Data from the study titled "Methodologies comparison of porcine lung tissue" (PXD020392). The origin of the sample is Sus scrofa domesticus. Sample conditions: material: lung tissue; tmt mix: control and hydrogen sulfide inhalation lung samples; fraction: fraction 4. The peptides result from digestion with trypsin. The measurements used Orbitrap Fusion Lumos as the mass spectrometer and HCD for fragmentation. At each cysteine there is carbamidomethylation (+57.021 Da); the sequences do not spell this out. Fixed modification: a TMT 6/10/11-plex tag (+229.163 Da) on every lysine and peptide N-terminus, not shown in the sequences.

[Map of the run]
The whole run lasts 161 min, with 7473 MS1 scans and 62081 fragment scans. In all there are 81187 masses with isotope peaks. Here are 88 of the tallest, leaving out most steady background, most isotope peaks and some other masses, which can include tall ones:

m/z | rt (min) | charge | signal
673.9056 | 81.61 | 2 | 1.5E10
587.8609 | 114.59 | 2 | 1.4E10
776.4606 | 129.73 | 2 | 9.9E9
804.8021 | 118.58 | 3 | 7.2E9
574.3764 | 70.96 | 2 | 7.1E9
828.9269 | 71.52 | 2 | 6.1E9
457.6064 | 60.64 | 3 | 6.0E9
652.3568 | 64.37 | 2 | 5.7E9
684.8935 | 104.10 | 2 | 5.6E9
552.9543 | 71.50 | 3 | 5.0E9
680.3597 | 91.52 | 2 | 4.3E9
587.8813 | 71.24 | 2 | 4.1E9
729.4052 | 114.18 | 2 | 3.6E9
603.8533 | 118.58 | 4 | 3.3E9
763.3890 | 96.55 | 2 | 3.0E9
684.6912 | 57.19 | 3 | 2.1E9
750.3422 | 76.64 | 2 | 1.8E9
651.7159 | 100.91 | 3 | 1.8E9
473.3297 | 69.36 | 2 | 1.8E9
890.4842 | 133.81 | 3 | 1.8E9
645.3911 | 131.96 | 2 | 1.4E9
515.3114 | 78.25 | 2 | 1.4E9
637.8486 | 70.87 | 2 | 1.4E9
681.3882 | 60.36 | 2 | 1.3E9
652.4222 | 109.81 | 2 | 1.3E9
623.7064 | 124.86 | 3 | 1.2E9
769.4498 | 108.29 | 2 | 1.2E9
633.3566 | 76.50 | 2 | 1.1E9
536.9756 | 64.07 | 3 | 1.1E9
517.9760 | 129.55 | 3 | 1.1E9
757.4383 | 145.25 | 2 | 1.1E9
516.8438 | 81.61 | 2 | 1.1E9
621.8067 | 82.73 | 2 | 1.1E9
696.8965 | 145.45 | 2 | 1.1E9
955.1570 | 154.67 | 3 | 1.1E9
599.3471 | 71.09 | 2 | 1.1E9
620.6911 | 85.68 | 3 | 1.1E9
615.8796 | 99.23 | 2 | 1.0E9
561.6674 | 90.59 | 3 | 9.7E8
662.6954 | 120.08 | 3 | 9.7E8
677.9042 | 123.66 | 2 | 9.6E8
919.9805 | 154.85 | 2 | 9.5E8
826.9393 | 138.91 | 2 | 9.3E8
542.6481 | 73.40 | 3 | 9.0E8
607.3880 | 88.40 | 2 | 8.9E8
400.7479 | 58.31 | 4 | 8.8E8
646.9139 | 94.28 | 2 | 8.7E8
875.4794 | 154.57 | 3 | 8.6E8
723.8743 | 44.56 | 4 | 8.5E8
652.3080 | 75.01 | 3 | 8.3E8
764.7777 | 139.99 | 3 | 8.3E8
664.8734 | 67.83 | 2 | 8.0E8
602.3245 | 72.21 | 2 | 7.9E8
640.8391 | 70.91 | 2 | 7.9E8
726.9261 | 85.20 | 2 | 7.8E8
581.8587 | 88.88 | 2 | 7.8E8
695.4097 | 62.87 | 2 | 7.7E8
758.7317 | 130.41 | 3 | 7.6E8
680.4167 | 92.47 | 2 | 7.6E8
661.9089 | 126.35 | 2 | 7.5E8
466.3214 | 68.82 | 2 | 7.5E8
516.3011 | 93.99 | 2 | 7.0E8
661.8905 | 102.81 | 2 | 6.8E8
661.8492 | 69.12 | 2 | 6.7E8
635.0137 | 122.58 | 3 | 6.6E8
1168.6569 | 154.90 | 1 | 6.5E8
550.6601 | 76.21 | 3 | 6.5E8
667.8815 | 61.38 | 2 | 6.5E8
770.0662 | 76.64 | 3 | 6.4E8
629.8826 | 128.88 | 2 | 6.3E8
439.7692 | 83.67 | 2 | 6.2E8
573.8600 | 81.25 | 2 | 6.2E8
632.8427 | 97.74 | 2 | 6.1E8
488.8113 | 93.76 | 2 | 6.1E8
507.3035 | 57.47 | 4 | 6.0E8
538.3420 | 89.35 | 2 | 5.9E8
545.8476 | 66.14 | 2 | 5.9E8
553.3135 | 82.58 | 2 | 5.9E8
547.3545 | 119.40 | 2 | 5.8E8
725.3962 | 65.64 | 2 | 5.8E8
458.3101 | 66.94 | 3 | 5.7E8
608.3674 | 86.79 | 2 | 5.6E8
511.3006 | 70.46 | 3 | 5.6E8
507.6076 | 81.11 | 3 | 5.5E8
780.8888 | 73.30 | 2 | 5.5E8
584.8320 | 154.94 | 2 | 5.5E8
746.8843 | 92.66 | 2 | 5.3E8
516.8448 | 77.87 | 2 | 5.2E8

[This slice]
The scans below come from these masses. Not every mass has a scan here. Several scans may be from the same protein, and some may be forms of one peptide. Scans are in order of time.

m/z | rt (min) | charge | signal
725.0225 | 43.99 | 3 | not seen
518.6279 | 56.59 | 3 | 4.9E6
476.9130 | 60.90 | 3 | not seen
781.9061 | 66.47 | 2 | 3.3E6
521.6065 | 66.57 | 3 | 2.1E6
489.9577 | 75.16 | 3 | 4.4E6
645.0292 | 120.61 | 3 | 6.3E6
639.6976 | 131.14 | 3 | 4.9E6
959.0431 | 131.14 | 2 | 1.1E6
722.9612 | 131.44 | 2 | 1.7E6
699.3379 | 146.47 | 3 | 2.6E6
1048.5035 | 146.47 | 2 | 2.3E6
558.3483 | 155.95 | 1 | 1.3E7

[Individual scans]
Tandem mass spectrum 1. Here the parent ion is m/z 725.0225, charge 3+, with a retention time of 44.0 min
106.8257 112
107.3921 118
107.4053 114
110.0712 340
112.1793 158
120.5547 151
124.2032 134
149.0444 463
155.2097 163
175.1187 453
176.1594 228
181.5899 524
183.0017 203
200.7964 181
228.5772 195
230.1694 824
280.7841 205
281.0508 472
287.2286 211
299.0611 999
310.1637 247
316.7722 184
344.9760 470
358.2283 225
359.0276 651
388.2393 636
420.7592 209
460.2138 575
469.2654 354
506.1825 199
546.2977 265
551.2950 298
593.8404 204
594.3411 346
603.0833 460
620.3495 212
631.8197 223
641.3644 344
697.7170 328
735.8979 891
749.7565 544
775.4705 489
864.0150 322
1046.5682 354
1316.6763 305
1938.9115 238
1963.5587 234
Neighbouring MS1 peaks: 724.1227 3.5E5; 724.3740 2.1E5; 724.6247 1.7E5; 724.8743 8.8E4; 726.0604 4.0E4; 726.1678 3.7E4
Sequence: none found

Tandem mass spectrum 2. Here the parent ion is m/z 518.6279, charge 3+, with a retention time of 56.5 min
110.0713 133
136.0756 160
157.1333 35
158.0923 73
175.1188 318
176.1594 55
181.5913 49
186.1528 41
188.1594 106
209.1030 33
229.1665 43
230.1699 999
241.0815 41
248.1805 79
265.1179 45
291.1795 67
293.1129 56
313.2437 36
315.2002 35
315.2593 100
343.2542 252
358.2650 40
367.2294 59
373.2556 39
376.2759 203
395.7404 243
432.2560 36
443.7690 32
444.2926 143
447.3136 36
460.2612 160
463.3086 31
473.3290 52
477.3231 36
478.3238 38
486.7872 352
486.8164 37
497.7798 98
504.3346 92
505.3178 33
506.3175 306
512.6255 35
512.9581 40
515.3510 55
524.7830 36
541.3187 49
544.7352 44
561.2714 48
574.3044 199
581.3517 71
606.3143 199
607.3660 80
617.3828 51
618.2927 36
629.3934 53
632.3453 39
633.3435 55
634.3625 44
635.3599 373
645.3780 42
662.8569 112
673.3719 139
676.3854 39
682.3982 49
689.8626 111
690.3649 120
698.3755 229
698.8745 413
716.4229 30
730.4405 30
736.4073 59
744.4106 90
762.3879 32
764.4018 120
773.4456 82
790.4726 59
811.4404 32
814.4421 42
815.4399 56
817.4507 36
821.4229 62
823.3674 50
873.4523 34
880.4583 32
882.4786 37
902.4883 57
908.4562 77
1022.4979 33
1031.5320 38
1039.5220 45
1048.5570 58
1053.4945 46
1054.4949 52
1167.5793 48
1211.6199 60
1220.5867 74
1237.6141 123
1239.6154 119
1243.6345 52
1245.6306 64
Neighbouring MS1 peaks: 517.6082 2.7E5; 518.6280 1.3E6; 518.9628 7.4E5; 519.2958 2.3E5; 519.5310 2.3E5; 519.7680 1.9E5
Sequence: LYEEGSNKR
Confidence in the match: 99%
Other possibilities: none close
Source protein: Proteasome subunit alpha type (A0A8D1ZGG5)
Peak identities: y1 (175.1188), y4++ (367.2294), y5 (790.4726), y5++ (395.7404), y6++ (460.2612), y7 (1048.5570), y7++ (524.7830), y8 (1211.6199), y8++ (606.3143), b1 (343.2542), b2 (506.3175), b3 (635.3599), b4 (764.4018), b5 (821.4229), b6 (908.4562), b7 (1022.4979), y1-NH3 (158.0923), y2-NH3 (515.3510), y3-NH3 (629.3934), y3-NH3++ (315.2002), y4-NH3 (716.4229), y5-NH3 (773.4456), y6-NH3 (902.4883), y7-NH3 (1031.5320), a1 (315.2593), a2 (478.3238), a3 (607.3660), a4 (736.4073), a6 (880.4583), precursor-H2O+++ (512.6255), Imm-Y (136.0756), whole tag (230.1699), precursor-H2O+++ 13C (512.9581)

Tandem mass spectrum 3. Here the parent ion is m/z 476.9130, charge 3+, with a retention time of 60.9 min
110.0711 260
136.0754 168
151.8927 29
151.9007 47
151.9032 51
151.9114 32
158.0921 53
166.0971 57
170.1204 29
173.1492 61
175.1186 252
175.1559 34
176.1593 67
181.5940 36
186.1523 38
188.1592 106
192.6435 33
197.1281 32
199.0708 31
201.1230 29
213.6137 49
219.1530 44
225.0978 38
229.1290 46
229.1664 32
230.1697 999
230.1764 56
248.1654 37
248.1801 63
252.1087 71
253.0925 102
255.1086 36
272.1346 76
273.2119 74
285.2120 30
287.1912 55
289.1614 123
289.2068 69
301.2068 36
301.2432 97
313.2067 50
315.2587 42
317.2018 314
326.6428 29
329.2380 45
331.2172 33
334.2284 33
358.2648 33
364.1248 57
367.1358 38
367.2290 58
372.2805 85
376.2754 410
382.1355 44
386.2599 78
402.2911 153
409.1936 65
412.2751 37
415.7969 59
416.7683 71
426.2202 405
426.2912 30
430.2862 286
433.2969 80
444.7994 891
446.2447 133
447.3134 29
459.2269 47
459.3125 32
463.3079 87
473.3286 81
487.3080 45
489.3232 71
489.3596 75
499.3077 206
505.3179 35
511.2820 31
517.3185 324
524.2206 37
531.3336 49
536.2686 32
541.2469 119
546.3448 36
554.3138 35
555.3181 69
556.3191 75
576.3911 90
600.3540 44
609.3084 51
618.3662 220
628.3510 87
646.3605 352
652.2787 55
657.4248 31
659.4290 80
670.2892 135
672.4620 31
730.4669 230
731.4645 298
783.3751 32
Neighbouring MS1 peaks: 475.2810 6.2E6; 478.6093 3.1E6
Sequence: SISEIEDHNR
Confidence in the match: 99%
Other possibilities: none close
Source protein: Microtubule cross-linking factor 1 isoform X16 (A0A480Z6T4)
Peak identities: y1 (175.1186), y2 (289.1614), y3 (426.2202), y3++ (213.6137), y4 (541.2469), y5 (670.2892), y6 (783.3751), b1 (317.2018), b2 (430.2862), b3 (517.3185), b4 (646.3605), y1-NH3 (158.0921), y2-NH3 (272.1346), y3-NH3 (409.1936), y4-NH3 (524.2206), y5-H2O (652.2787), y5-H2O++ (326.6428), b2-H2O (412.2751), b3-H2O (499.3077), b4-H2O (628.3510), a1 (289.2068), a2 (402.2911), a3 (489.3232), a4 (618.3662), int. EDH-H2O (364.1248), int. DHN (367.1358), int. EDH (382.1355), Imm-H (110.0711), whole tag (230.1697)

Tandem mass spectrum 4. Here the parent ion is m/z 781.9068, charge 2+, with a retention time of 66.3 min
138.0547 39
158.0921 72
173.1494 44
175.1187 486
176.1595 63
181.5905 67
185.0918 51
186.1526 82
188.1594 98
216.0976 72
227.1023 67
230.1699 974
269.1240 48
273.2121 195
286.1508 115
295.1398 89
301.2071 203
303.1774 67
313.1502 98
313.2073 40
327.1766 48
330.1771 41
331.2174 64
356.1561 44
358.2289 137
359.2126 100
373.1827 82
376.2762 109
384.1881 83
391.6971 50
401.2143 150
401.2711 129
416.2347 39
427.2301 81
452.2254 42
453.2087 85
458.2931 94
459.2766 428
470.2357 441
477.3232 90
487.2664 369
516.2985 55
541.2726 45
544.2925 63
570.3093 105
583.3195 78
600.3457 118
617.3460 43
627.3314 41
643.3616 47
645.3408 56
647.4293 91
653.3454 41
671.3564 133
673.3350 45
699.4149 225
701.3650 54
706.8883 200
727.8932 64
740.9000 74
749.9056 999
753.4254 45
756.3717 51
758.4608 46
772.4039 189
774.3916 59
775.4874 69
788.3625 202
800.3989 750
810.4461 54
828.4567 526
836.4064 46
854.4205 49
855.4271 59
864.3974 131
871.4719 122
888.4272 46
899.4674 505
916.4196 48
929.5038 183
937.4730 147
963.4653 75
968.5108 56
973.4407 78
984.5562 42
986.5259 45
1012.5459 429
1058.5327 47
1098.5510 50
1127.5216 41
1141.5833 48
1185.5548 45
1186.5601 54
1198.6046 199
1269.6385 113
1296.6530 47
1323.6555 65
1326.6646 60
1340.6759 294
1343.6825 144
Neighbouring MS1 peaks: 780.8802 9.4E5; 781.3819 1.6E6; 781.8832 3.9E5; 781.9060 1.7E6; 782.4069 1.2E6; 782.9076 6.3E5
Sequence: AGEM[Oxidation]TEVLPSQR
Confidence in the match: 99%
Other possibilities: none close
Source protein: SEC14 like lipid binding 3 (SEC14L3, A0A286ZQ63)
Peak identities: y1 (175.1187), y2 (303.1774), y5 (600.3457), y6 (699.4149), y7 (828.4567), y8 (929.5038), b1 (301.2071), b2 (358.2289), b3 (487.2664), b6 (864.3974), b7 (963.4653), y1-NH3 (158.0921), y2-NH3 (286.1508), y3-NH3 (373.1827), y4-NH3 (470.2357), y5-NH3 (583.3195), y7-H2O (810.4461), y9-CH4SO (1012.5459), y10-CH4SO (1141.5833), y11-CH4SO (1198.6046), b4-CH4SO (570.3093), b5-CH4SO (671.3564), b6-CH4SO (800.3989), b7-CH4SO (899.4674), b8-H2O (1058.5327), a1 (273.2121), a3 (459.2766), a6 (836.4064), precursor-CH4SO++ (749.9056), int. PSQ-H2O (295.1398), int. PSQ (313.1502), whole tag (230.1699)

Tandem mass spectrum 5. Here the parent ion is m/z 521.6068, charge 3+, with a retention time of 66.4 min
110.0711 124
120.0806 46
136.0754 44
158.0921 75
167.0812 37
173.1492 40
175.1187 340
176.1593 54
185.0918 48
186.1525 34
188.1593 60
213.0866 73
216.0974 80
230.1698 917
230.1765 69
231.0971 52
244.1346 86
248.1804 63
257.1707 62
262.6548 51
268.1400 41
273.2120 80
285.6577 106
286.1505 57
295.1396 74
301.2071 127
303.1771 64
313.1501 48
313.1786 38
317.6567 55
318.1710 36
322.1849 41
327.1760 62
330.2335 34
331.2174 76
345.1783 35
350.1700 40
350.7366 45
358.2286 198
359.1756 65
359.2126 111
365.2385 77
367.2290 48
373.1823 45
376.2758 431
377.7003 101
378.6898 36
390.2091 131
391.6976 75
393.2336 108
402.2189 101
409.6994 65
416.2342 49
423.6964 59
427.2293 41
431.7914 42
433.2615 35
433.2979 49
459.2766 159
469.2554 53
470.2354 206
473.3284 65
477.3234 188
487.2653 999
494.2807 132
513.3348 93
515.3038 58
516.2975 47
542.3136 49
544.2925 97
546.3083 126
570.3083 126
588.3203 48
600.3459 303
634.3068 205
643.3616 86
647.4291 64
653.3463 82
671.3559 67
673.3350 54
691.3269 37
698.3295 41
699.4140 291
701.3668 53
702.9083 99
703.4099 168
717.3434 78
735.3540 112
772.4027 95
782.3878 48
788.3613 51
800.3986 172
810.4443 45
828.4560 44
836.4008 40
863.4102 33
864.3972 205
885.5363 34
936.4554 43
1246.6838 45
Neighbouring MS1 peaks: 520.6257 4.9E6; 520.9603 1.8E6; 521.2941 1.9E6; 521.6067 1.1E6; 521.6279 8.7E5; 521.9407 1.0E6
The same neutral mass as scan 4, in a different charge state and at about the same time. Recurring here: that scan's b1, b2, b6, y1, y2, y5, y6 and y7.
Sequence: AGEM[Oxidation]TEVLPSQR
Confidence in the match: 99%
Other possibilities: none close
Source protein: SEC14 like lipid binding 3 (SEC14L3, A0A286ZQ63)
Peak identities: y1 (175.1187), y2 (303.1771), y3 (390.2091), y4++ (244.1346), y5 (600.3459), y6 (699.4140), y7 (828.4560), b1 (301.2071), b2 (358.2286), b4 (634.3068), b5 (735.3540), b6 (864.3972), y1-NH3 (158.0921), y2-NH3 (286.1505), y3-NH3 (373.1823), y4-NH3 (470.2354), y7-H2O (810.4443), b3-H2O (469.2554), b4-CH4SO (570.3083), b5-CH4SO (671.3559), b5-H2O (717.3434), b6-CH4SO (800.3986), a1 (273.2120), a2 (330.2335), a3 (459.2766), a6 (836.4008), int. PSQ-H2O (295.1396), int. PSQ (313.1501), whole tag (230.1698)

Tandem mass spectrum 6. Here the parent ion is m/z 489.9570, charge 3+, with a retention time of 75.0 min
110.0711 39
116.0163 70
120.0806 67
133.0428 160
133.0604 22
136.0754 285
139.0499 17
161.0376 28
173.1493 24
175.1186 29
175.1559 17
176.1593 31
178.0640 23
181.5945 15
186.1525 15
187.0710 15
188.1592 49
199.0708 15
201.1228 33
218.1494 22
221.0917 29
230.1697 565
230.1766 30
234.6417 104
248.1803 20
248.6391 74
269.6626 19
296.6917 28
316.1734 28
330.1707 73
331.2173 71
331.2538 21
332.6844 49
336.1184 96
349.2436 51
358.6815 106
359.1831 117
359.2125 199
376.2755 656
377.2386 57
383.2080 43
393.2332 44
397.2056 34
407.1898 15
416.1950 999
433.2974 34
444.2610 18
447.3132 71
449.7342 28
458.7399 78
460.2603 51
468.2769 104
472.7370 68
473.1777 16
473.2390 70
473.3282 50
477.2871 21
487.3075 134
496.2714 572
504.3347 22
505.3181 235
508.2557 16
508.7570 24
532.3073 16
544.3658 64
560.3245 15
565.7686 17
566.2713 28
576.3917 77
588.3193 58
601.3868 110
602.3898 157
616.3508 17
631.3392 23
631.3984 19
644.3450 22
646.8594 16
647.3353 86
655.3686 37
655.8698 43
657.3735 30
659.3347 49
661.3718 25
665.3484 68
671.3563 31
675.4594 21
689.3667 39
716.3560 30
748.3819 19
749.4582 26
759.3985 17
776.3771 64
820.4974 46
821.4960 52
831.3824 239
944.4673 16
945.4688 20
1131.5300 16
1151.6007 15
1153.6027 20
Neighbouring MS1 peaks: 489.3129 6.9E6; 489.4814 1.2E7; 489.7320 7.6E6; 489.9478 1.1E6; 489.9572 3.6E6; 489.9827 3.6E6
Sequence: YRDEVSLK
Confidence in the match: 99%
Other possibilities: none close
Source protein: Disheveled-associated activator of morphogenesis 1 (DAAM1, A0A8D0PX90)
Peak identities: y1 (376.2755), y3 (576.3917), y4 (675.4594), y7+++ (359.2125), b1 (393.2332), b3++ (332.6844), b4++ (397.2056), b2-NH3 (532.3073), b3-NH3 (647.3353), b4-NH3 (776.3771), Imm-Y (136.0754), whole tag (230.1697)
Probable second peptide in the scan: EHYGDLADCCEK, charge 4, m/z 489.48; its peaks: b2 (496.2714), y2 (505.3181), b3 (659.3347), y3 (665.3484), b4 (716.3560), b5 (831.3824), b6 (944.4673)

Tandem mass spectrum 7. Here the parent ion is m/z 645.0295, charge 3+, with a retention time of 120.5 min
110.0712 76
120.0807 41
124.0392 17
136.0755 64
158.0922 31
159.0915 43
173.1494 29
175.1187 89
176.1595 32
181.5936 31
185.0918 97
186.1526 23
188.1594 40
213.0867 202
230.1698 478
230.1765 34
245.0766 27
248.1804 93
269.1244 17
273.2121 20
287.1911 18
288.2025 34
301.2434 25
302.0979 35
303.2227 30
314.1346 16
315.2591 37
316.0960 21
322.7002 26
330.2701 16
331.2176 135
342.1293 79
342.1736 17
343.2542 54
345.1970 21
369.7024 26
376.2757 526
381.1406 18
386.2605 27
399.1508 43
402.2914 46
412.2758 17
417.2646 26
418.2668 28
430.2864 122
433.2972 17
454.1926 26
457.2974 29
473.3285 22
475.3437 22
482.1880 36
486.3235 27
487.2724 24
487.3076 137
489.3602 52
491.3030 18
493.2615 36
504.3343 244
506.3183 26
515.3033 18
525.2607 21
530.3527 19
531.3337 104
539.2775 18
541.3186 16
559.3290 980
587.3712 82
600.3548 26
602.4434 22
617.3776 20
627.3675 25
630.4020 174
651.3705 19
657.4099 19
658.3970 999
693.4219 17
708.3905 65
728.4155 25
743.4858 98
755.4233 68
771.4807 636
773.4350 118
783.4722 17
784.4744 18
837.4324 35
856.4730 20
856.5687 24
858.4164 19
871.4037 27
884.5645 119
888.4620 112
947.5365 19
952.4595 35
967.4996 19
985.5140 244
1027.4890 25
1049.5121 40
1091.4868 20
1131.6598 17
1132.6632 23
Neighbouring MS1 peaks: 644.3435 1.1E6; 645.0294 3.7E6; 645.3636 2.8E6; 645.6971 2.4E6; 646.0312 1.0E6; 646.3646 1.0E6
Sequence: TVEVLLPDEGM[Oxidation]QK
Confidence in the match: 99%
Other possibilities: none close
Source protein: SEC14 like lipid binding 3 (SEC14L3, A0A286ZQ63)
Peak identities: y1 (376.2757), y2 (504.3343), y3 (651.3705), y4 (708.3905), y5 (837.4324), y6 (952.4595), y7 (1049.5121), y7++ (525.2607), b1 (331.2176), b2 (430.2864), b3 (559.3290), b4 (658.3970), b5 (771.4807), b6 (884.5645), y2-H2O (486.3235), y2-NH3 (487.3076), y3-CH4SO (587.3712), y5-CH4SO (773.4350), y6-CH4SO (888.4620), y7-CH4SO (985.5140), y7-CH4SO++ (493.2615), b2-H2O (412.2758), b3-H2O (541.3186), a1 (303.2227), a2 (402.2914), a3 (531.3337), a4 (630.4020), a5 (743.4858), a6 (856.5687), int. PD-CO (185.0918), int. PD (213.0867), int. DE (245.0766), int. DEG (302.0979), int. PDE (342.1293), int. PDEG (399.1508), whole tag (230.1698)

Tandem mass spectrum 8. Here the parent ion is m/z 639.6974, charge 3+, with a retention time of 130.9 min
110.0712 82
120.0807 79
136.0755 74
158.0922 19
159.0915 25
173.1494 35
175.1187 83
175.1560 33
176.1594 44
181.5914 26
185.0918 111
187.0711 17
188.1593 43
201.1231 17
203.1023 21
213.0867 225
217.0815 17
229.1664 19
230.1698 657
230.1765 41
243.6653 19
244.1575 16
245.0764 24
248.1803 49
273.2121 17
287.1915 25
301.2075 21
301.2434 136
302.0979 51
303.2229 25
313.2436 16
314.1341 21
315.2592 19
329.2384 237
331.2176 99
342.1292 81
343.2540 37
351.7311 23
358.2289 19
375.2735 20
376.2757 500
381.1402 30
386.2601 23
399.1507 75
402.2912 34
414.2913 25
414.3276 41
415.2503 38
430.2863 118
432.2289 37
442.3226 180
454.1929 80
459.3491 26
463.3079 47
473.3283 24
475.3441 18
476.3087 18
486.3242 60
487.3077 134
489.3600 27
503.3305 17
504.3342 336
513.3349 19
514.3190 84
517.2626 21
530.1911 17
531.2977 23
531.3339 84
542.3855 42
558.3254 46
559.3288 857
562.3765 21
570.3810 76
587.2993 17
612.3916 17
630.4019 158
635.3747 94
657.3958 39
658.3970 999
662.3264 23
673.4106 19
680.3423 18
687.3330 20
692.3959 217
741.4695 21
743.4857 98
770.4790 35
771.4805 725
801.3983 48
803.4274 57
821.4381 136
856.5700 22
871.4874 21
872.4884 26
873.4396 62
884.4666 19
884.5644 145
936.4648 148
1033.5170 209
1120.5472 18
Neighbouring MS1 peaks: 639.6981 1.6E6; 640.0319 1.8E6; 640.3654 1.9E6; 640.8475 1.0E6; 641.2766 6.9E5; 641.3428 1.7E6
Against scan 7, this peptide measures about 16.00 Da lighter. Recurring here: that scan's b1, b2, b3, b4, b5, b6, y1 and y2. Shifted by that mass: that scan's y3 to 635.3747, y4 to 692.3959, y5 to 821.4381, y6 to 936.4648, y7 to 1033.5170.
Sequence: TVEVLLPDEGMQK
Confidence in the match: 99%
Other possibilities: none close
Source protein: SEC14 like lipid binding 3 (SEC14L3, A0A286ZQ63)
Peak identities: y1 (376.2757), y2 (504.3342), y3 (635.3747), y4 (692.3959), y5 (821.4381), y6 (936.4648), y7 (1033.5170), y7++ (517.2626), b1 (331.2176), b2 (430.2863), b3 (559.3288), b4 (658.3970), b5 (771.4805), b6 (884.5644), y2-H2O (486.3242), y2-NH3 (487.3077), y2-NH3++ (244.1575), y5-H2O (803.4274), a1 (303.2229), a2 (402.2912), a3 (531.3339), a4 (630.4019), a5 (743.4857), a6 (856.5700), int. PD-CO (185.0918), int. EG (187.0711), int. PD (213.0867), int. DE-CO (217.0815), int. DE (245.0764), int. DEG (302.0979), int. PDE (342.1292), int. PDEG (399.1507), int. PDEGM (530.1911), whole tag (230.1698)

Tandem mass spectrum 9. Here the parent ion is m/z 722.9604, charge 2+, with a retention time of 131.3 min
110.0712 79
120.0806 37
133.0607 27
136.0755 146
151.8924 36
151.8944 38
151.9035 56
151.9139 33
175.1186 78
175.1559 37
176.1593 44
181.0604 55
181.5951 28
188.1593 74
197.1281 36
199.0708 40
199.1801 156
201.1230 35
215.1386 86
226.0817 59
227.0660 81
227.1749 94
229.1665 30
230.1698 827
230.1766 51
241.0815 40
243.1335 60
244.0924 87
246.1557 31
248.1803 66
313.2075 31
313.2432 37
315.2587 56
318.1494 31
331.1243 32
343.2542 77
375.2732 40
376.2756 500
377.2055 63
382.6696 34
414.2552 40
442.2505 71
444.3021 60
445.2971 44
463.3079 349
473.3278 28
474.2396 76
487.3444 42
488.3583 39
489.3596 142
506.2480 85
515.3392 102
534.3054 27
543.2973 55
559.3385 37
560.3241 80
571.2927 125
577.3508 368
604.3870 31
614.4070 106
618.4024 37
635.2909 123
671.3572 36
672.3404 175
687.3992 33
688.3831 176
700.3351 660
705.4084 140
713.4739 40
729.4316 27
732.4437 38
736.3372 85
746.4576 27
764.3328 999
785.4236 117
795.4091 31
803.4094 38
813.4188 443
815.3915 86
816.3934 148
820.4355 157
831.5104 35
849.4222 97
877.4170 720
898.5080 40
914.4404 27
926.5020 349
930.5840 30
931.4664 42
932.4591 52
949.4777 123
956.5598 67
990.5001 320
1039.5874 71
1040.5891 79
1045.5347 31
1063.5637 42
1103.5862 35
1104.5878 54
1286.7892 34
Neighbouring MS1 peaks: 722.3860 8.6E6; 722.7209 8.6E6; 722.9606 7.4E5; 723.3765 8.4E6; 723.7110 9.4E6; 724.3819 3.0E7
Sequence: LTAVVQDLK
Confidence in the match: 90%
Other possibilities: none close
Source protein: BICD cargo adaptor 1 (BICD1, A0A8D1A040)
Peak identities: y1 (376.2756), y2 (489.3596), y3 (604.3870), y4 (732.4437), y5 (831.5104), y6 (930.5840), b1 (343.2542), b2 (444.3021), b3 (515.3392), b4 (614.4070), b5 (713.4739), b7 (956.5598), a1 (315.2587), a3 (487.3444), whole tag (230.1698)
Probable second peptide in the scan: M[Oxidation]EEEILLLEDQNSK, charge 3, m/z 722.39; its peaks: y2 (463.3079), b2 (506.2480), y3 (577.3508), b3 (635.2909), y4 (705.4084), b4 (764.3328), y5 (820.4355), b5 (877.4170), y6 (949.4777), b6 (990.5001), b7 (1103.5862)

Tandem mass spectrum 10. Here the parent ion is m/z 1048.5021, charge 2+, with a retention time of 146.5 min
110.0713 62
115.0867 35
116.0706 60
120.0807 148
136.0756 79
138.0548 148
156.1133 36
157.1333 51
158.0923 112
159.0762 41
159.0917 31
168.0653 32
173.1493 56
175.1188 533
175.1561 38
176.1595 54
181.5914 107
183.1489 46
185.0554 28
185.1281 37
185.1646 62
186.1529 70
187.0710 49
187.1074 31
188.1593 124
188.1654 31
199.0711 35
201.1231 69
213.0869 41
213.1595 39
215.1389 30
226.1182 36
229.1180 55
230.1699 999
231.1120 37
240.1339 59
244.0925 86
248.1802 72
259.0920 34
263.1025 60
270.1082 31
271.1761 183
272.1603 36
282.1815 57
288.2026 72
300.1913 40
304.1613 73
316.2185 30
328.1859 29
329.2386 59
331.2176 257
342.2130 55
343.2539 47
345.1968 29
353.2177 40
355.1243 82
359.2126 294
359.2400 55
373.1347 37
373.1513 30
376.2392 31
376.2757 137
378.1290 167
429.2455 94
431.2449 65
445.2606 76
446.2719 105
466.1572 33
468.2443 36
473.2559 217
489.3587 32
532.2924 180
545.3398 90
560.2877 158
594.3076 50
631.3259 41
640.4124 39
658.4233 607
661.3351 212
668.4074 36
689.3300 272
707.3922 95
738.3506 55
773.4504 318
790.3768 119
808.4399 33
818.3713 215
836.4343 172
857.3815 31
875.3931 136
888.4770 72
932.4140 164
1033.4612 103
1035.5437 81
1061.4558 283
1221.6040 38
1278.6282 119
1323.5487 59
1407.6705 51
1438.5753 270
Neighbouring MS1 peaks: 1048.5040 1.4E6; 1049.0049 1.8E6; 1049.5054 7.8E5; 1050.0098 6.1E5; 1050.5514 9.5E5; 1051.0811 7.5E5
Sequence: ENSEEGGEFDDLVSALR
Confidence in the match: 99%
Other possibilities: none close
Source protein: Disheveled-associated activator of morphogenesis 1 (DAAM1, A0A8D0PX90)
Peak identities: y1 (175.1188), y2 (288.2026), y3 (359.2400), y4 (446.2719), y5 (545.3398), y6 (658.4233), y7 (773.4504), y8 (888.4770), y9 (1035.5437), y11 (1221.6040), y12 (1278.6282), y13 (1407.6705), b1 (359.2126), b2 (473.2559), b3 (560.2877), b4 (689.3300), b5 (818.3713), b6 (875.3931), b7 (932.4140), b8 (1061.4558), b10 (1323.5487), b11 (1438.5753), y1-NH3 (158.0923), y2-NH3 (271.1761), y3-NH3 (342.2130), y4-NH3 (429.2455), y6-H2O (640.4124), b6-H2O (857.3815), a1 (331.2176), a2 (445.2606), a3 (532.2924), a4 (661.3351), a5 (790.3768), a8 (1033.4612), int. AL-CO (157.1333), int. SA (159.0762), int. AL (185.1281), int. LV-CO (185.1646), int. EG (187.0710), int. VS (187.1074), int. DL-CO (201.1231), int. LV (213.1595), int. DL (229.1180), int. EGG (244.0925), int. EE (259.0920), int. FD (263.1025), int. SAL (272.1603), int. LVS-H2O (282.1815), int. LVS (300.1913), int. DLV (328.1859), int. EEGG (373.1347), int. FDD (378.1290), Imm-F (120.0807), whole tag (230.1699)

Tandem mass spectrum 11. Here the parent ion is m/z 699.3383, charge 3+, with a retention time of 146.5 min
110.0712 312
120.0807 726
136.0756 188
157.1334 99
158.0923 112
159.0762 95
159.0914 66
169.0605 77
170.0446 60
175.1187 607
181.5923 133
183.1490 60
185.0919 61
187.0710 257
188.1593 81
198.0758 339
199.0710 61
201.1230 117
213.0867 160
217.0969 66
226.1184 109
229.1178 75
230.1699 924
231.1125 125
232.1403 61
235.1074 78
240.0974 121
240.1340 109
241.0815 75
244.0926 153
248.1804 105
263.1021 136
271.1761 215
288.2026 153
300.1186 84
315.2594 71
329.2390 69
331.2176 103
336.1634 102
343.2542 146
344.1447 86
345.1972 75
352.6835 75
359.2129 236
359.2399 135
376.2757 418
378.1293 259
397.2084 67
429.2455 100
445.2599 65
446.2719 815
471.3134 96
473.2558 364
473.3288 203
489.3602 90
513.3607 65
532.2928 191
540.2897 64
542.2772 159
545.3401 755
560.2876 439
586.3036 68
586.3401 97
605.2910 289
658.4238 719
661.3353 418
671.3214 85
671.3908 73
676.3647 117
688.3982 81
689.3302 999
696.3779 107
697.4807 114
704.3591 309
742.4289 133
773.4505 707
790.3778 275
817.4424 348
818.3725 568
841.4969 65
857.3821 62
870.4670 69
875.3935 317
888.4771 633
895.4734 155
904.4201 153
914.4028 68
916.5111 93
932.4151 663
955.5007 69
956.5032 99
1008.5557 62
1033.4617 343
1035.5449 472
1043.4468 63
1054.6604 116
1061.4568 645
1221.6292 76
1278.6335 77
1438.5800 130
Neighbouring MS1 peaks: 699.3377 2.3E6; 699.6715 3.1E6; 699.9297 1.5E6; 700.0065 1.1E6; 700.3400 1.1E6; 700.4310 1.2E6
The same neutral mass as scan 10, at another charge and at about the same time. The peaks in common include that scan's y3, y4, y5, y6, y7, y8, y9 and y12.
Sequence: ENSEEGGEFDDLVSALR
Confidence in the match: 99%
Other possibilities: none close
Source protein: Disheveled-associated activator of morphogenesis 1 (DAAM1, A0A8D0PX90)
Peak identities: y1 (175.1187), y2 (288.2026), y3 (359.2399), y4 (446.2719), y5 (545.3401), y6 (658.4238), y7 (773.4505), y8 (888.4771), y9 (1035.5449), y12 (1278.6335), b1 (359.2129), b2 (473.2558), b3 (560.2876), b4 (689.3302), b5 (818.3725), b6 (875.3935), b7 (932.4151), b8 (1061.4568), b11 (1438.5800), y1-NH3 (158.0923), y2-NH3 (271.1761), y4-NH3 (429.2455), y8-H2O (870.4670), b3-H2O (542.2772), b4-H2O (671.3214), b6-H2O (857.3821), b7-H2O (914.4028), b8-H2O (1043.4468), a1 (331.2176), a2 (445.2599), a3 (532.2928), a4 (661.3353), a5 (790.3778), a7 (904.4201), a8 (1033.4617), int. SA (159.0762), int. EG-H2O (169.0605), int. EG (187.0710), int. DL-CO (201.1230), int. DL (229.1178), int. FD-CO (235.1074), int. EGG (244.0926), int. FD (263.1021), int. DDL (344.1447), int. FDD (378.1293), Imm-F (120.0807), whole tag (230.1699)
Probable second peptide in the scan: TCNVLVALEQQSPDIAQGVHLDR, charge 4, m/z 698.87; its peaks: y4 (540.2897), b3 (605.2910), y6 (696.3779), b4 (704.3591), b5 (817.4424), y8 (895.4734), b6 (916.5111), y9 (1008.5557)

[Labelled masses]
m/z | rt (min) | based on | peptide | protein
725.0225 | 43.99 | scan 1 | unassigned | -
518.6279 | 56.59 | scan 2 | LYEEGSNKR | Proteasome subunit alpha type (A0A8D1ZGG5)
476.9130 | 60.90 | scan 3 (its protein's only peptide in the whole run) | SISEIEDHNR | Microtubule cross-linking factor 1 isoform X16 (A0A480Z6T4) (rests on one peptide)
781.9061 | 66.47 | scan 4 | AGEM[Oxidation]TEVLPSQR | SEC14L3
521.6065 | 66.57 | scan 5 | AGEM[Oxidation]TEVLPSQR | SEC14L3
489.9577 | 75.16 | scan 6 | YRDEVSLK | DAAM1
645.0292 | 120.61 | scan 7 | TVEVLLPDEGM[Oxidation]QK | SEC14L3
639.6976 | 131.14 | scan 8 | TVEVLLPDEGMQK | SEC14L3
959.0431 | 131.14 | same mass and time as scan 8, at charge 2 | TVEVLLPDEGMQK | SEC14L3
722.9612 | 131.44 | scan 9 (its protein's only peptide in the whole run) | LTAVVQDLK | BICD1 (rests on one peptide)
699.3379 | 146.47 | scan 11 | ENSEEGGEFDDLVSALR | DAAM1
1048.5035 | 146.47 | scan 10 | ENSEEGGEFDDLVSALR | DAAM1
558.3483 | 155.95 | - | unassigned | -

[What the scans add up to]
- Scans 4, 5, 7 and 8: 2 peptides of SEC14 like lipid binding 3 (SEC14L3, A0A286ZQ63). These scans cover residues 330-341 and 380-392 of its 400 residues.
- Scans 6, 10 and 11: 2 peptides of Disheveled-associated activator of morphogenesis 1 (DAAM1, A0A8D0PX90). These scans cover residues 271-278 and 1025-1041 of its 1078 residues.